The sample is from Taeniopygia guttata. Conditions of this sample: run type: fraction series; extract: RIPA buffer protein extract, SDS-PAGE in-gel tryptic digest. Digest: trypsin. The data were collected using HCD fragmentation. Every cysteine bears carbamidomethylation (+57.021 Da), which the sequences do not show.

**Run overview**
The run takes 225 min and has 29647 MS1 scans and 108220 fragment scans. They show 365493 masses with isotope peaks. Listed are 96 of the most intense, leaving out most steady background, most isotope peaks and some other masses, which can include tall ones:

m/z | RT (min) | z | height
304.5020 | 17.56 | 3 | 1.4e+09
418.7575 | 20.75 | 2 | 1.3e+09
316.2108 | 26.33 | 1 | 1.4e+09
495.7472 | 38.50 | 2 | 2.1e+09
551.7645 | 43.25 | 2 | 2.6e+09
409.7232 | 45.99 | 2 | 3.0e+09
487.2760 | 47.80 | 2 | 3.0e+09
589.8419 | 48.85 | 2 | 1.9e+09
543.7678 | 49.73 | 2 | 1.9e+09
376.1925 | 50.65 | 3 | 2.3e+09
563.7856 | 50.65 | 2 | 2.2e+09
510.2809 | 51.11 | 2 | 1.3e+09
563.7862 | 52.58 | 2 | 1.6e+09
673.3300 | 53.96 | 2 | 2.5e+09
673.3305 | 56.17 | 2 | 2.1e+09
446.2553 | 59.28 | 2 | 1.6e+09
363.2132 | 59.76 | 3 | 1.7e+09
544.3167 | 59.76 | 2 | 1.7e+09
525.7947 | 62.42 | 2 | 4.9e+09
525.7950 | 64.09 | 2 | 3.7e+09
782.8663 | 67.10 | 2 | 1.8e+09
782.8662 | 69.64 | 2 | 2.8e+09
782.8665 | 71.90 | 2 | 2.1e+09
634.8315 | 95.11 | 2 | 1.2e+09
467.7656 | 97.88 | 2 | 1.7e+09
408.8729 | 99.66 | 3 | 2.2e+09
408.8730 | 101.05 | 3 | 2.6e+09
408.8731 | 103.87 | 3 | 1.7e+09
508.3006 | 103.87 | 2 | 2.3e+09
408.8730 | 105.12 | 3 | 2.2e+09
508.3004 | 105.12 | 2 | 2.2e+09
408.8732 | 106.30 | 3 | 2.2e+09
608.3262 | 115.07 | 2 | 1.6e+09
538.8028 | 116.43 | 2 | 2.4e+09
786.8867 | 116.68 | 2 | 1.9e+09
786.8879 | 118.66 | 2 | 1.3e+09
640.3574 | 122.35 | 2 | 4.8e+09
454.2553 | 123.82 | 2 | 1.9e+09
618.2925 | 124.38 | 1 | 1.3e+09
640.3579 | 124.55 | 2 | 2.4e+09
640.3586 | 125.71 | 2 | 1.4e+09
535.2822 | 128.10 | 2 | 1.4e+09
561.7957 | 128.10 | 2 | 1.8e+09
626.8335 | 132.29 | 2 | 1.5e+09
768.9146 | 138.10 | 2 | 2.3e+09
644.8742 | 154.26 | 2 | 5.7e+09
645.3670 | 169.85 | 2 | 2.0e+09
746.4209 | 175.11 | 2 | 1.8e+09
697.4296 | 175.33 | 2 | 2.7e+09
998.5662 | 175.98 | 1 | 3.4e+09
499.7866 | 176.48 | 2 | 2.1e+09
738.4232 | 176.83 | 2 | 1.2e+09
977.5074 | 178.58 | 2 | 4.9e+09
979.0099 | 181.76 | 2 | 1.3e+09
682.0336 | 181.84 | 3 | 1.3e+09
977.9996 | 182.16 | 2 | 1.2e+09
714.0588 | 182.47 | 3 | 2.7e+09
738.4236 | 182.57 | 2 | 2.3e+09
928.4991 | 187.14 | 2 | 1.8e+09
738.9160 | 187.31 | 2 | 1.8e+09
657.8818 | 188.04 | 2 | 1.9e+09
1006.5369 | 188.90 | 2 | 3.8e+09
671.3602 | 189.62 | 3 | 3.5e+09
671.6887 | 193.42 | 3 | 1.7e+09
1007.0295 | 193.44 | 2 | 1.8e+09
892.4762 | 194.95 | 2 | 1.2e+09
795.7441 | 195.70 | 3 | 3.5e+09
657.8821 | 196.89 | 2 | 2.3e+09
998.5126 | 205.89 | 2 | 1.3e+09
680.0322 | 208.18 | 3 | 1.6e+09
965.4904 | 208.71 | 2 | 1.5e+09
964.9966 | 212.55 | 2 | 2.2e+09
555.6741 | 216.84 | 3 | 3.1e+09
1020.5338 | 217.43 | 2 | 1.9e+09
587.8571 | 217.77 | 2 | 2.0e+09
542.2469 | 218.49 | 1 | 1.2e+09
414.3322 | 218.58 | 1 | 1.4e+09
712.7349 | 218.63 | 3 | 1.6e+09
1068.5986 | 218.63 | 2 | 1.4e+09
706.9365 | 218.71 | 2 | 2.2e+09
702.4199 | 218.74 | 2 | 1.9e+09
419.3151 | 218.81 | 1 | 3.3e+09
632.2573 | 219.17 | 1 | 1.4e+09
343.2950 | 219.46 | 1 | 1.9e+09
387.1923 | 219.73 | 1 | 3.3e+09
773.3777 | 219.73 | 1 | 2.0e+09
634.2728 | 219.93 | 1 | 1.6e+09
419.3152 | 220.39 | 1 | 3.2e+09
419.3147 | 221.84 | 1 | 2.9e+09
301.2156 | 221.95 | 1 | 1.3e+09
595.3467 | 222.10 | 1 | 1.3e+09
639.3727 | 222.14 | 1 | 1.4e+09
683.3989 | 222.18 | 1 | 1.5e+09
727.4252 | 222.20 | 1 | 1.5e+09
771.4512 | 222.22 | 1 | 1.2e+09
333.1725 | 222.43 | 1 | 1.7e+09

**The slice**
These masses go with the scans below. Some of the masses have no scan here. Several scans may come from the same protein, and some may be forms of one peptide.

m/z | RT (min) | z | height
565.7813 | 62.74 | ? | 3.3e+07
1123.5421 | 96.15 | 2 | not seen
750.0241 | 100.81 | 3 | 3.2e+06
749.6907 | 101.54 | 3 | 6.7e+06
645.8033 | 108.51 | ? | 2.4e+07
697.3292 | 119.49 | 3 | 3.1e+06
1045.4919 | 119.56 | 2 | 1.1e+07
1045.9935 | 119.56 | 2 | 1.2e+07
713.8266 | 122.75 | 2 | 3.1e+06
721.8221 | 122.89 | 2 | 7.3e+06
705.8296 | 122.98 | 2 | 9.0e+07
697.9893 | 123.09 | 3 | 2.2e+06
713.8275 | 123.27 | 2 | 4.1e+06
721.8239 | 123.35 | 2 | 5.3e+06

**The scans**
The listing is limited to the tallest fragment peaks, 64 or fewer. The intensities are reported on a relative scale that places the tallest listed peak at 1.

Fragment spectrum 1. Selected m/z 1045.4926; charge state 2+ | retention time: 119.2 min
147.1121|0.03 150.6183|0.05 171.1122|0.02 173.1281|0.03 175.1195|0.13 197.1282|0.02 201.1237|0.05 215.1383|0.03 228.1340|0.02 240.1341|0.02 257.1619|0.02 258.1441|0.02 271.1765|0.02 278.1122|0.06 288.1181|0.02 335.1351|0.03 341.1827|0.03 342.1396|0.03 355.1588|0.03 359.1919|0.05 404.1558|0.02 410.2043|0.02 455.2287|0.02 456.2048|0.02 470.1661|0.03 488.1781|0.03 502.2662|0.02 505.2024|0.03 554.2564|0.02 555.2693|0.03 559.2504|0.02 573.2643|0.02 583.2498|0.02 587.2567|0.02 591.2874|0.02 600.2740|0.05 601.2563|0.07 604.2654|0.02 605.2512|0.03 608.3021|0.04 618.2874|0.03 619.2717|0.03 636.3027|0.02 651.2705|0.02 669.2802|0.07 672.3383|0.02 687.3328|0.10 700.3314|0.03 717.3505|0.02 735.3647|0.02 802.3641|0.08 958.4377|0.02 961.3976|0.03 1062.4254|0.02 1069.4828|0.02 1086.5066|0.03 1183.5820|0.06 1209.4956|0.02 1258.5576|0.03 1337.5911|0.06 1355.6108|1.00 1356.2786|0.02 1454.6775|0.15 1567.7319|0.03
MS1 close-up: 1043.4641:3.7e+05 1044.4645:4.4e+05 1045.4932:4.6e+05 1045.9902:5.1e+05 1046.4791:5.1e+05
Likeliest peptide: YNGSTIVPGDQGVDYETFK (99%)
Ions assigned: y(12)+ at 1355.6108; y(13)+ at 1454.6775; y(5)+ at 687.3328; y(6)+ at 802.3641; y(12)-H2O+ at 1337.5911; b(2)+ at 278.1122; internal GSTI at 359.1919; a(6)+ at 608.3021; y(1)+ at 147.1121; b(6)-H2O+ at 618.2874; b(3)+ at 335.1351; y(9)+ at 1086.5066; y(11)+ at 1258.5576; internal TI at 215.1383; b(5)-H2O+ at 505.2024; b(6)-NH3+ at 619.2717; y(8)+ at 958.4377; b(7)-H2O+ at 717.3505; b(4)-H2O+ at 404.1558; internal PGDQGV at 554.2564; b(6)+ at 636.3027; y(9)-NH3+ at 1069.4828; internal VP at 197.1282; b(7)+ at 735.3647

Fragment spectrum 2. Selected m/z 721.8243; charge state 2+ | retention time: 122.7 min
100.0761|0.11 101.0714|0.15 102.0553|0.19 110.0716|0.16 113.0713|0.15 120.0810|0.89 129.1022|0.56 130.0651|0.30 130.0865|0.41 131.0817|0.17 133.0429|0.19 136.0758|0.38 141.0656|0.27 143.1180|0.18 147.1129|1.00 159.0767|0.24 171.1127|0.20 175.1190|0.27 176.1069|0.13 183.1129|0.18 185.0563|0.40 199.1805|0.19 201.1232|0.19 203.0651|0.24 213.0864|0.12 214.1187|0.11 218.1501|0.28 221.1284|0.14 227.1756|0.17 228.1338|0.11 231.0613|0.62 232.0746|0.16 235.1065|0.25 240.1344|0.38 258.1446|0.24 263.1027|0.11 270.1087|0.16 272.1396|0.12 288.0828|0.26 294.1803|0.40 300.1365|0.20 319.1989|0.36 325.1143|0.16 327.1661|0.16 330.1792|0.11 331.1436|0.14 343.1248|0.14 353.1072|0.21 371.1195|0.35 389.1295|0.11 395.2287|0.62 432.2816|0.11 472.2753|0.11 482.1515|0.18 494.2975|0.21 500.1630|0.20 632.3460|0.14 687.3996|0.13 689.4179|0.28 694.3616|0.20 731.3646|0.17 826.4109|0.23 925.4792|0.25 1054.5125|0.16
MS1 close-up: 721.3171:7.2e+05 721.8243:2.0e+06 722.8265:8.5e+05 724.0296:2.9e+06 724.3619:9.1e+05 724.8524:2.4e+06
Likeliest peptide: DDGTEVNW(diox)VTFK (90%)
Ions assigned: y(1)+ at 147.1129; immonium F at 120.0810; y(3)+ at 395.2287; b(2)+ at 231.0613; y(1)-H2O+ at 129.1022; y(1)-NH3+ at 130.0865; y(2)+ at 294.1803; b(4)-H2O+ at 371.1195; b(3)+ at 288.0828; y(7)+ at 925.4792; a(2)+ at 203.0651; y(6)+ at 826.4109; y(4)+ at 494.2975; b(5)-H2O+ at 500.1630; y(5)-H2O+ at 694.3616; immonium E at 102.0553; y(8)+ at 1054.5125; b(4)+ at 389.1295

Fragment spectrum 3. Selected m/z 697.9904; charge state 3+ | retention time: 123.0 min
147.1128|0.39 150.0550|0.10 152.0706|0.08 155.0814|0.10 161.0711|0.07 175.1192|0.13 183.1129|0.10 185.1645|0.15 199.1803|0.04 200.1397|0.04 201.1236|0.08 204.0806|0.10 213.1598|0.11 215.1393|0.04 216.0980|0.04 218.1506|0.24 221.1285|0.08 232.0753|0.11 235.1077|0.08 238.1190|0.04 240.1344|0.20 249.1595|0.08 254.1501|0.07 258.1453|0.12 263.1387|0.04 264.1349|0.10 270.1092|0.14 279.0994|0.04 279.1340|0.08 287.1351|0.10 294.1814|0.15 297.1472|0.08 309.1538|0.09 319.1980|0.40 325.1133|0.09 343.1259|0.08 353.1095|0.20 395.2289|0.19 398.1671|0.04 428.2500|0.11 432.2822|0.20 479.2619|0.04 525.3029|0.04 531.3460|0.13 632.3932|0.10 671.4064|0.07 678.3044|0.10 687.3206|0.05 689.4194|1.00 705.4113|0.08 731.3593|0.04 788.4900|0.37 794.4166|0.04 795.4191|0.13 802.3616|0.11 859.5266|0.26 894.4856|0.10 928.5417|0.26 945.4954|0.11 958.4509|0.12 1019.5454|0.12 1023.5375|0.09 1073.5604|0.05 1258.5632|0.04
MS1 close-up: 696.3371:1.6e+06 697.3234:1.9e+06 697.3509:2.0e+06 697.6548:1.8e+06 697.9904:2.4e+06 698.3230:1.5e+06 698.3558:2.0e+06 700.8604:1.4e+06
Likeliest peptide: YN(deam)GSTIVPGDQGVDYETFK selected as M+1 (85%)
Ions assigned: y(1)+ at 147.1128; y(3)+ at 395.2289; y(2)+ at 294.1814; y(8)+ at 958.4509; y(6)+ at 802.3616; y(12)++ at 678.3044; b(2)+ at 279.0994; y(11)+ at 1258.5632

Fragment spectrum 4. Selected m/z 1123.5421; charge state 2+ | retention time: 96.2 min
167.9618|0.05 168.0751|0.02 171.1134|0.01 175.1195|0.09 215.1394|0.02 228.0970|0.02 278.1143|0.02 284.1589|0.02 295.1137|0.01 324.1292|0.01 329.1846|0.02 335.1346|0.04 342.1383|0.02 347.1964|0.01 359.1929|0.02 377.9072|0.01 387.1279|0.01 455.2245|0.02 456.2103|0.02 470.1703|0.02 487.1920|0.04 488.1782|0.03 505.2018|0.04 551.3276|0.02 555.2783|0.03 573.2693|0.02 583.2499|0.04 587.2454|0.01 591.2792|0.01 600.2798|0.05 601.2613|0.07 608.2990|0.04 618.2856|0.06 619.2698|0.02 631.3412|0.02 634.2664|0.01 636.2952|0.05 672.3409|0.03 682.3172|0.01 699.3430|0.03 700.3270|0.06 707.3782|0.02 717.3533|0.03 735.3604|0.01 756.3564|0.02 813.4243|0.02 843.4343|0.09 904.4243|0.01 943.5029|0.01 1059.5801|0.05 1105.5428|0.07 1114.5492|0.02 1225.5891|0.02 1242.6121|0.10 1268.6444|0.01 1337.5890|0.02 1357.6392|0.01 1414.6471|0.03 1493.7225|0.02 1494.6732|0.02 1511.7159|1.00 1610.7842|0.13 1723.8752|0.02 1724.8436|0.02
Relative to scan 1, the neutral mass is about 156.10 Da heavier. Recurring here: scan 1's b(2)+, b(3)+, b(6)+ and b(7)+. Moved by the same mass: that scan's y(5)+ to 843.4343 (y(6)+ here), y(8)+ to 1114.5492 (y(9)+ here), y(9)+ to 1242.6121 (y(10)+ here), y(11)+ to 1414.6471 (y(12)+ here), y(12)+ to 1511.7159 (y(13)+ here).
Likeliest peptide: YNGSTIVPGDQGVDYETFKR (99%)
Ions assigned: y(13)+ at 1511.7159; y(14)+ at 1610.7842; y(10)+ at 1242.6121; y(1)+ at 175.1195; y(6)+ at 843.4343; b(6)-H2O+ at 618.2856; b(6)+ at 636.2952; b(3)+ at 335.1346; b(5)-H2O+ at 505.2018; a(6)+ at 608.2990; y(12)+ at 1414.6471; b(7)-H2O+ at 717.3533; b(2)+ at 278.1143; y(13)-NH3+ at 1494.6732; y(9)+ at 1114.5492; y(13)-H2O+ at 1493.7225; y(4)+ at 551.3276; y(13)++ at 756.3564; internal TI at 215.1394; y(10)-NH3+ at 1225.5891; y(15)+ at 1723.8752; b(6)-NH3+ at 619.2698; internal GSTI at 359.1929; y(11)+ at 1357.6392; b(7)+ at 735.3604

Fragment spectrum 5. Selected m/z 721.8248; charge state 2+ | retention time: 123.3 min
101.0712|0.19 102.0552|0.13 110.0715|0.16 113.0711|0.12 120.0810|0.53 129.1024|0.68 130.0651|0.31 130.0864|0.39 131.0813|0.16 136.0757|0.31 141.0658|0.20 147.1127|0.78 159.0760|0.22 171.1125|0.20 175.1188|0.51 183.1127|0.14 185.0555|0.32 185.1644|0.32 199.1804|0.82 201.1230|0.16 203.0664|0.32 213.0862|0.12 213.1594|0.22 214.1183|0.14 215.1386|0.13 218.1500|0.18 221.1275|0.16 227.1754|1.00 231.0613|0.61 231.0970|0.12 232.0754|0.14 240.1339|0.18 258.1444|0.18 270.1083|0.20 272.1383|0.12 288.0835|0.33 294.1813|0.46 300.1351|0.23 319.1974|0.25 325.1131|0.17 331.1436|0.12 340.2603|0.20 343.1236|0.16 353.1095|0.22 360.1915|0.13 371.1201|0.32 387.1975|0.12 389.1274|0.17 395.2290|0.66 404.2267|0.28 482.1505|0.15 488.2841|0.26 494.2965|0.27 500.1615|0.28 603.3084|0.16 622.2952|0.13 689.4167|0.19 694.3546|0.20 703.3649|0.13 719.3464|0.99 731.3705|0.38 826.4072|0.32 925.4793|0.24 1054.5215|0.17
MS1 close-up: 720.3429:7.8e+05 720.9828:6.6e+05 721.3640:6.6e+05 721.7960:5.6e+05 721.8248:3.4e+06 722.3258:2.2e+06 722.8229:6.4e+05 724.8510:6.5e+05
Same precursor as scan 2. The peaks in common include scan 2's b(4)+, y(1)+, y(2)+, y(3)+, y(4)+, y(6)+, y(7)+ and y(8)+.
Likeliest peptide: DDGTEVNW(diox)VTFK (90%)
Ions assigned: y(1)+ at 147.1127; y(1)-H2O+ at 129.1024; y(3)+ at 395.2290; b(2)+ at 231.0613; immonium F at 120.0810; y(2)+ at 294.1813; y(1)-NH3+ at 130.0864; b(3)+ at 288.0835; b(4)-H2O+ at 371.1201; y(6)+ at 826.4072; a(2)+ at 203.0664; b(5)-H2O+ at 500.1615; y(4)+ at 494.2965; y(7)+ at 925.4793; y(5)-H2O+ at 694.3546; b(4)+ at 389.1274; y(8)+ at 1054.5215; immonium E at 102.0552

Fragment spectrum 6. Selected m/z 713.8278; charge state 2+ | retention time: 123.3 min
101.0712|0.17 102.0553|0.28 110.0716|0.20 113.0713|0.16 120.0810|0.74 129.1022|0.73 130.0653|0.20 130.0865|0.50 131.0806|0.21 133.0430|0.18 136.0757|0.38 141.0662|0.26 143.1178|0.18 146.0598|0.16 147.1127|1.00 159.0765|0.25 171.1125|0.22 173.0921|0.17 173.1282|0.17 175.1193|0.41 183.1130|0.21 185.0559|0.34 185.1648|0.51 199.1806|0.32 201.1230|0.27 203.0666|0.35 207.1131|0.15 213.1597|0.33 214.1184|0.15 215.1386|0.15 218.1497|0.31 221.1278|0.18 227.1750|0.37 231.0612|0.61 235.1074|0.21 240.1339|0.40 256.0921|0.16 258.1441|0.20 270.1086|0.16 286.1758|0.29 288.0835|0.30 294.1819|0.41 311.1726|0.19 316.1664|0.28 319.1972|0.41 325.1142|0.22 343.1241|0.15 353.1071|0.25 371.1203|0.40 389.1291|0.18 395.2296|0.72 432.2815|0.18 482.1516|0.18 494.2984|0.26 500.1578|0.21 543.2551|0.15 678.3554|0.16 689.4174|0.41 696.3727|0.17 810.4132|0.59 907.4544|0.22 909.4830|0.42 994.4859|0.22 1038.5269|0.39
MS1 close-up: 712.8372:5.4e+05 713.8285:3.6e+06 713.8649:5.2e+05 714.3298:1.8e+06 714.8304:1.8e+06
Relative to scan 2, the neutral mass is about 15.99 Da lighter. Recurring here: that scan's b(2)+, b(3)+, b(4)+, y(1)+, y(2)+, y(3)+ and y(4)+. Shifted by that mass: that scan's y(6)+ to 810.4132, y(7)+ to 909.4830, y(8)+ to 1038.5269.
Likeliest peptide: DDGTEVNW(ox)VTFK (90%)
Ions assigned: y(1)+ at 147.1127; immonium F at 120.0810; y(1)-H2O+ at 129.1022; y(3)+ at 395.2296; b(2)+ at 231.0612; y(6)+ at 810.4132; y(1)-NH3+ at 130.0865; y(7)+ at 909.4830; y(2)+ at 294.1819; b(4)-H2O+ at 371.1203; y(8)+ at 1038.5269; a(2)+ at 203.0666; b(3)+ at 288.0835; immonium E at 102.0553; y(4)+ at 494.2984; b(5)-H2O+ at 500.1578; b(4)+ at 389.1291; y(5)+ at 696.3727; y(5)-H2O+ at 678.3554

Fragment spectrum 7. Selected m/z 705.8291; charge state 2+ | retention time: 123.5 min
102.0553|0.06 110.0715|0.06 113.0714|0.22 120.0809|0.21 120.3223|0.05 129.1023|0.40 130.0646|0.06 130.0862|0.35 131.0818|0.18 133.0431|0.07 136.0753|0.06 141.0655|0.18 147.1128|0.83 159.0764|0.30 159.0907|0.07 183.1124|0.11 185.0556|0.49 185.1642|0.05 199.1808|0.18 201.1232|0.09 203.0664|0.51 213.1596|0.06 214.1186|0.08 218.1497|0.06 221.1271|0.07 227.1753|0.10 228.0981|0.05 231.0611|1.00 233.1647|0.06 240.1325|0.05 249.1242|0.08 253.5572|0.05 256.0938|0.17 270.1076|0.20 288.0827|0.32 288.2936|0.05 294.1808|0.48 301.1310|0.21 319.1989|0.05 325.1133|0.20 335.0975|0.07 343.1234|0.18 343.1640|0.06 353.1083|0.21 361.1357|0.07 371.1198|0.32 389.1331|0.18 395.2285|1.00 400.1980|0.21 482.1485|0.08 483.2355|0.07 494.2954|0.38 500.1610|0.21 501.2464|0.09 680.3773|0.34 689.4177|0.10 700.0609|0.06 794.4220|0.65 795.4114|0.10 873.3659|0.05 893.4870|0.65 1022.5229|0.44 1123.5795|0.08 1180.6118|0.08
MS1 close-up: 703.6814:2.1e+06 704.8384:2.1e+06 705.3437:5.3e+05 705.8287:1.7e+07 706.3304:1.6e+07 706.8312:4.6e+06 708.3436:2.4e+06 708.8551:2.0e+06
Relative to scan 6, this peptide measures about 16.00 Da lighter. Shared peaks include scan 6's b(2)+, b(3)+, b(4)+, y(1)+, y(2)+, y(3)+ and y(4)+. Shifted by that mass: scan 6's y(5)+ to 680.3773, y(6)+ to 794.4220, y(7)+ to 893.4870, y(8)+ to 1022.5229.
Likeliest peptide: DDGTEVNWVTFK (99%)
Ions assigned: b(2)+ at 231.0611; y(3)+ at 395.2285; y(1)+ at 147.1128; y(6)+ at 794.4220; y(7)+ at 893.4870; a(2)+ at 203.0664; y(2)+ at 294.1808; y(8)+ at 1022.5229; y(1)-H2O+ at 129.1023; y(4)+ at 494.2954; y(1)-NH3+ at 130.0862; y(5)+ at 680.3773; b(3)+ at 288.0827; b(4)-H2O+ at 371.1198; internal GT at 159.0764; immonium F at 120.0809; internal NW at 301.1310; b(5)-H2O+ at 500.1610; internal VNW at 400.1980; internal GT-H2O at 141.0655; internal GT-CO at 131.0818; b(4)+ at 389.1331; internal VT-H2O at 183.1124; internal NWVT at 501.2464; internal VT at 201.1232; internal VN at 214.1186; y(9)+ at 1123.5795; internal TF at 249.1242; a(4)+ at 361.1357; immonium W at 159.0907; internal TF-CO at 221.1271; immonium E at 102.0553; internal EVN at 343.1640

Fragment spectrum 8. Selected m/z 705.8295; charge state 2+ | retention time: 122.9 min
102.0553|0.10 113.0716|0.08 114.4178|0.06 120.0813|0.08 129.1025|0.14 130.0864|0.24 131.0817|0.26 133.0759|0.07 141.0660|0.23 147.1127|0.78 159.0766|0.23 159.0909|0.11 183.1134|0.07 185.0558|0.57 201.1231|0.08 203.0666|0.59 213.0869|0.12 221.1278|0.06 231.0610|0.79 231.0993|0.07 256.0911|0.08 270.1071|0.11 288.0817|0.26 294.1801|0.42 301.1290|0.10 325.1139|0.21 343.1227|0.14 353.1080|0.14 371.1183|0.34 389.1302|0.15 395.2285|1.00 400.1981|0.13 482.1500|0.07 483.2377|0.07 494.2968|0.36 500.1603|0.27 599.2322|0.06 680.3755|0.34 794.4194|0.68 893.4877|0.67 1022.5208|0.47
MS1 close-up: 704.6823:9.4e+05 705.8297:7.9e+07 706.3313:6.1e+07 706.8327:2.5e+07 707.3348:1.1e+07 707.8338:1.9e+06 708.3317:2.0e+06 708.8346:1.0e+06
Same precursor as scan 7. Recurring here: scan 7's y(1)+, y(2)+, y(3)+, y(4)+, y(5)+, y(6)+, y(7)+ and y(8)+.
Likeliest peptide: DDGTEVNWVTFK (99%)
Ions assigned: y(3)+ at 395.2285; b(2)+ at 231.0610; y(1)+ at 147.1127; y(6)+ at 794.4194; y(7)+ at 893.4877; a(2)+ at 203.0666; y(8)+ at 1022.5208; y(2)+ at 294.1801; y(4)+ at 494.2968; y(5)+ at 680.3755; b(4)-H2O+ at 371.1183; b(5)-H2O+ at 500.1603; b(3)+ at 288.0817; internal GT-CO at 131.0817; y(1)-NH3+ at 130.0864; internal GT-H2O at 141.0660; internal GT at 159.0766; b(4)+ at 389.1302; y(1)-H2O+ at 129.1025; internal VNW at 400.1981; internal TE-H2O at 213.0869; immonium W at 159.0909; internal NW at 301.1290; immonium E at 102.0553; internal VT at 201.1231; immonium F at 120.0813; internal VT-H2O at 183.1134; internal TE at 231.0993; b(6)-H2O+ at 599.2322

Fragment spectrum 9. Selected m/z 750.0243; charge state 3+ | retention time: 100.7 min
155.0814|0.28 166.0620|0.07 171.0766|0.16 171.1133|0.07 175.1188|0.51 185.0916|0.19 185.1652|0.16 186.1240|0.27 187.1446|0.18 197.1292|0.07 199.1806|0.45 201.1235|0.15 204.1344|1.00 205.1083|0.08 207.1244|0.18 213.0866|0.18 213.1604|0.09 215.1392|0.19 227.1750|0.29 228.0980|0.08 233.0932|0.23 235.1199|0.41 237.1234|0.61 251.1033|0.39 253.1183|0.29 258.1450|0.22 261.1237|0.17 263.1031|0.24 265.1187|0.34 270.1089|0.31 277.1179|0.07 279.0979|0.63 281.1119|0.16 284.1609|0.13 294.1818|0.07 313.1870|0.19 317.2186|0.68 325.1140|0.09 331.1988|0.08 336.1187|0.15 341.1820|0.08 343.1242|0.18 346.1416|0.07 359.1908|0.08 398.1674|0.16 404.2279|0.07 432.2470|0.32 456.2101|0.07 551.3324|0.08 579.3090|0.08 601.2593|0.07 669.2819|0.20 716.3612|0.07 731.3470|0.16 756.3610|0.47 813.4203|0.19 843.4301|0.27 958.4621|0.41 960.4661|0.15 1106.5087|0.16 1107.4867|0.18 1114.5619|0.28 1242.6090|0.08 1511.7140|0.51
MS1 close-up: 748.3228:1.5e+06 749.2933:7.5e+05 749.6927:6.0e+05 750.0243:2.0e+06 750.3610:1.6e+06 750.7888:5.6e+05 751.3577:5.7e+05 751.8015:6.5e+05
Likeliest peptide: YN(deam)GSTIVPGDQGVDYETFKR selected as M+1 (90%)
Ions assigned: b(2)+ at 279.0979; y(1)+ at 175.1188; y(13)+ at 1511.7140; y(13)++ at 756.3610; y(7)+ at 958.4621; a(2)+ at 251.1033; internal PGD at 270.1089; y(9)+ at 1114.5619; y(6)+ at 843.4301; internal PGDQ at 398.1674; b(3)+ at 336.1187; internal GSTI at 359.1908; y(4)+ at 551.3324; y(10)+ at 1242.6090

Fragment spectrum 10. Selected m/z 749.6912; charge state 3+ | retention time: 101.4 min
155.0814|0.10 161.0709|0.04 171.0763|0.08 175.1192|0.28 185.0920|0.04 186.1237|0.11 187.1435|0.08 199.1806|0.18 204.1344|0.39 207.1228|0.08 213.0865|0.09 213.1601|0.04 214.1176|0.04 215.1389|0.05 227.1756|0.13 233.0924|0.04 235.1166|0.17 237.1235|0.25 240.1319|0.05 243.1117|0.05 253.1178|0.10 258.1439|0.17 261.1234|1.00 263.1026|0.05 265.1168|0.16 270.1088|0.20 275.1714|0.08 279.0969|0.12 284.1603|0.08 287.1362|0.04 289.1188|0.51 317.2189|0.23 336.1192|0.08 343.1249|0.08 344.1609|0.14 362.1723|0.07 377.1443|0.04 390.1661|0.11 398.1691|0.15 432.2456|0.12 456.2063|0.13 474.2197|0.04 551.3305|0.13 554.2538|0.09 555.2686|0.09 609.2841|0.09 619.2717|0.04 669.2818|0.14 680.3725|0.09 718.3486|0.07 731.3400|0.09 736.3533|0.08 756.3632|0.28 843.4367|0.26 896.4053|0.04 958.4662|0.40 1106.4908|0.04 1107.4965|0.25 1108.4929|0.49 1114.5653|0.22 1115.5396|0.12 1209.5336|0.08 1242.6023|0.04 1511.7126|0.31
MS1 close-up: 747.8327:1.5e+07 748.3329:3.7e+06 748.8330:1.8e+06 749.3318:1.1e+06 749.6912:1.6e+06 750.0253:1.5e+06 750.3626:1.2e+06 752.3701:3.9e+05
Relative to scan 4, this peptide measures about 0.98 Da heavier. The peaks in common include scan 4's y(1)+, y(4)+, y(6)+, y(10)+, y(13)+ and y(13)++. Shifted by that mass: that scan's b(2)+ to 279.0969, b(3)+ to 336.1192, b(7)+ to 736.3533.
Likeliest peptide: YN(deam)GSTIVPGDQGVDYETFKR (98%)
Ions assigned: y(7)+ at 958.4662; y(13)+ at 1511.7126; y(13)++ at 756.3632; y(1)+ at 175.1192; y(6)+ at 843.4367; internal PGD at 270.1088; internal PGDQ at 398.1691; y(4)+ at 551.3305; b(2)+ at 279.0969; y(5)+ at 680.3725; internal PGDQGV at 554.2538; b(3)+ at 336.1192; b(7)+ at 736.3533; b(7)-H2O+ at 718.3486; b(6)-H2O+ at 619.2717; y(10)+ at 1242.6023

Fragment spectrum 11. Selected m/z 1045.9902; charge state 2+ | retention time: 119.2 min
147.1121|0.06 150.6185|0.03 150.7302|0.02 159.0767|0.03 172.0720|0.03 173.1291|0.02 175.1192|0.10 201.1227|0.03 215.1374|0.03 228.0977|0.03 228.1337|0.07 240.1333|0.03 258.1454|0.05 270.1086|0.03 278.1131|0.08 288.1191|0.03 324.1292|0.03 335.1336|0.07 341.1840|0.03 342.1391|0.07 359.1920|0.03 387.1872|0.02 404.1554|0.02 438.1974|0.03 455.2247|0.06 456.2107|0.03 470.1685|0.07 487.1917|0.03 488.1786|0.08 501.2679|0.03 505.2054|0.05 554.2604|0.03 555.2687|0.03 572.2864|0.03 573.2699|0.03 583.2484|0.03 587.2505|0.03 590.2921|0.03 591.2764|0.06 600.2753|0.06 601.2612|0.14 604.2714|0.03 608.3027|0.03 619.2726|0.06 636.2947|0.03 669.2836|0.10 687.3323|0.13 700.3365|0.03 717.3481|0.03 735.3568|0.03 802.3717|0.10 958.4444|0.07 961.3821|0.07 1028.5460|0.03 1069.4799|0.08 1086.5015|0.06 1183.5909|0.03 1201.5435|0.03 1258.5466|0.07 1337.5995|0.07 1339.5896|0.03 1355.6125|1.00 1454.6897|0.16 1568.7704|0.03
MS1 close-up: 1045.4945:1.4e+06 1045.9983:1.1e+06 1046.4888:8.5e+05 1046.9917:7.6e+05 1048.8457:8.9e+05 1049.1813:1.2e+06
Likeliest peptide: YNGSTIVPGDQGVDYETFK selected as M+1 (99%)
Ions assigned: y(12)+ at 1355.6125; y(13)+ at 1454.6897; y(10)++ at 601.2612; y(5)+ at 687.3323; y(6)+ at 802.3717; b(2)+ at 278.1131; y(9)-NH3+ at 1069.4799; y(12)-H2O+ at 1337.5995; b(3)+ at 335.1336; y(11)+ at 1258.5466; y(8)+ at 958.4444; b(6)-NH3+ at 619.2726; y(1)+ at 147.1121; y(9)+ at 1086.5015; b(5)-H2O+ at 505.2054; internal PGD at 270.1086; b(6)+ at 636.2947; internal TI at 215.1374; internal GSTI at 359.1920; b(7)+ at 735.3568; internal NG at 172.0720; b(7)-H2O+ at 717.3481; a(6)+ at 608.3027; y(10)+ at 1201.5435; b(4)-H2O+ at 404.1554

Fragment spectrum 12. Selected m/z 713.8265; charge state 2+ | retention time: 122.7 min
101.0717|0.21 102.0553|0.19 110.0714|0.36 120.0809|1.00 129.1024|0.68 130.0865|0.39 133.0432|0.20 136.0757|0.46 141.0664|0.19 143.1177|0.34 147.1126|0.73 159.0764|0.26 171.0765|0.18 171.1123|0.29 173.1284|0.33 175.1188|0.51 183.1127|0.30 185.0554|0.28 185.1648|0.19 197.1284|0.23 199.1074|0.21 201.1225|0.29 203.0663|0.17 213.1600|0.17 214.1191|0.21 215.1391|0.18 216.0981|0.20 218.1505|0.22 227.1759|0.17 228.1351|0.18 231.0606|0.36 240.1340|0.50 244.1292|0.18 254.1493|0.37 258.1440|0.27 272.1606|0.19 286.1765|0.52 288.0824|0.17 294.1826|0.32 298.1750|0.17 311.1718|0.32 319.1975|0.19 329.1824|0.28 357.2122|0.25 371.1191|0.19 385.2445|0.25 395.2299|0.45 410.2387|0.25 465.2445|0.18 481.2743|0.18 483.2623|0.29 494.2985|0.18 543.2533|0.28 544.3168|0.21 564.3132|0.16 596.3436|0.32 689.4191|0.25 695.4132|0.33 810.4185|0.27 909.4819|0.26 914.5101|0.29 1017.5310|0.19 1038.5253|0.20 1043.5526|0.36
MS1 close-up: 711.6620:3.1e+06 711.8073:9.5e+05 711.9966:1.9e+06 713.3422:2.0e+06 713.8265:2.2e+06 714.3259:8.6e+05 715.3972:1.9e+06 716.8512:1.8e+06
Same precursor as scan 6. Shared peaks include that scan's b(3)+, y(1)+, y(2)+, y(3)+, y(4)+, y(6)+, y(7)+ and y(8)+.
Likeliest peptide: DDGTEVNW(ox)VTFK (75%)
Ions assigned: immonium F at 120.0809; y(1)+ at 147.1126; y(1)-H2O+ at 129.1024; y(3)+ at 395.2299; y(1)-NH3+ at 130.0865; b(2)+ at 231.0606; y(2)+ at 294.1826; y(6)+ at 810.4185; y(7)+ at 909.4819; y(8)+ at 1038.5253; immonium E at 102.0553; b(4)-H2O+ at 371.1191; y(4)+ at 494.2985; a(2)+ at 203.0663; b(3)+ at 288.0824

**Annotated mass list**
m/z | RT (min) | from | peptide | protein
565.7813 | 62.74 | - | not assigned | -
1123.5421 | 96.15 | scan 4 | YNGSTIVPGDQGVDYETFKR | COTL1
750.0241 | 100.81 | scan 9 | YN(deam)GSTIVPGDQGVDYETFKR selected as M+1 | COTL1
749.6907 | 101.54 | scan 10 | YN(deam)GSTIVPGDQGVDYETFKR | COTL1
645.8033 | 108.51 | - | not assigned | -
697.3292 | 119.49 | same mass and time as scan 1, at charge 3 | YNGSTIVPGDQGVDYETFK | COTL1
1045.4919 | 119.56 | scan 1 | YNGSTIVPGDQGVDYETFK | COTL1
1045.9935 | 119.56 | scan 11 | YNGSTIVPGDQGVDYETFK selected as M+1 | COTL1
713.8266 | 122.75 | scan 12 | DDGTEVNW(ox)VTFK (uncertain) | COTL1, if the peptide is right
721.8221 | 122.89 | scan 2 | DDGTEVNW(diox)VTFK | COTL1
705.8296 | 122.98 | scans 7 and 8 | DDGTEVNWVTFK | COTL1
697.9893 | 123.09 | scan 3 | YN(deam)GSTIVPGDQGVDYETFK selected as M+1 | COTL1
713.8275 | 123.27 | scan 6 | DDGTEVNW(ox)VTFK | COTL1
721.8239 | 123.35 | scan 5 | DDGTEVNW(diox)VTFK | COTL1

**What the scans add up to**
- Scans 1, 2, 3, 4, 5, 6, 7, 8, 9, 10 and 11: 3 peptides of Coactosin-like protein (COTL1, A0A674HIF9). These scans cover residues 308-339 of its 431 residues. Scan 12 may belong here too.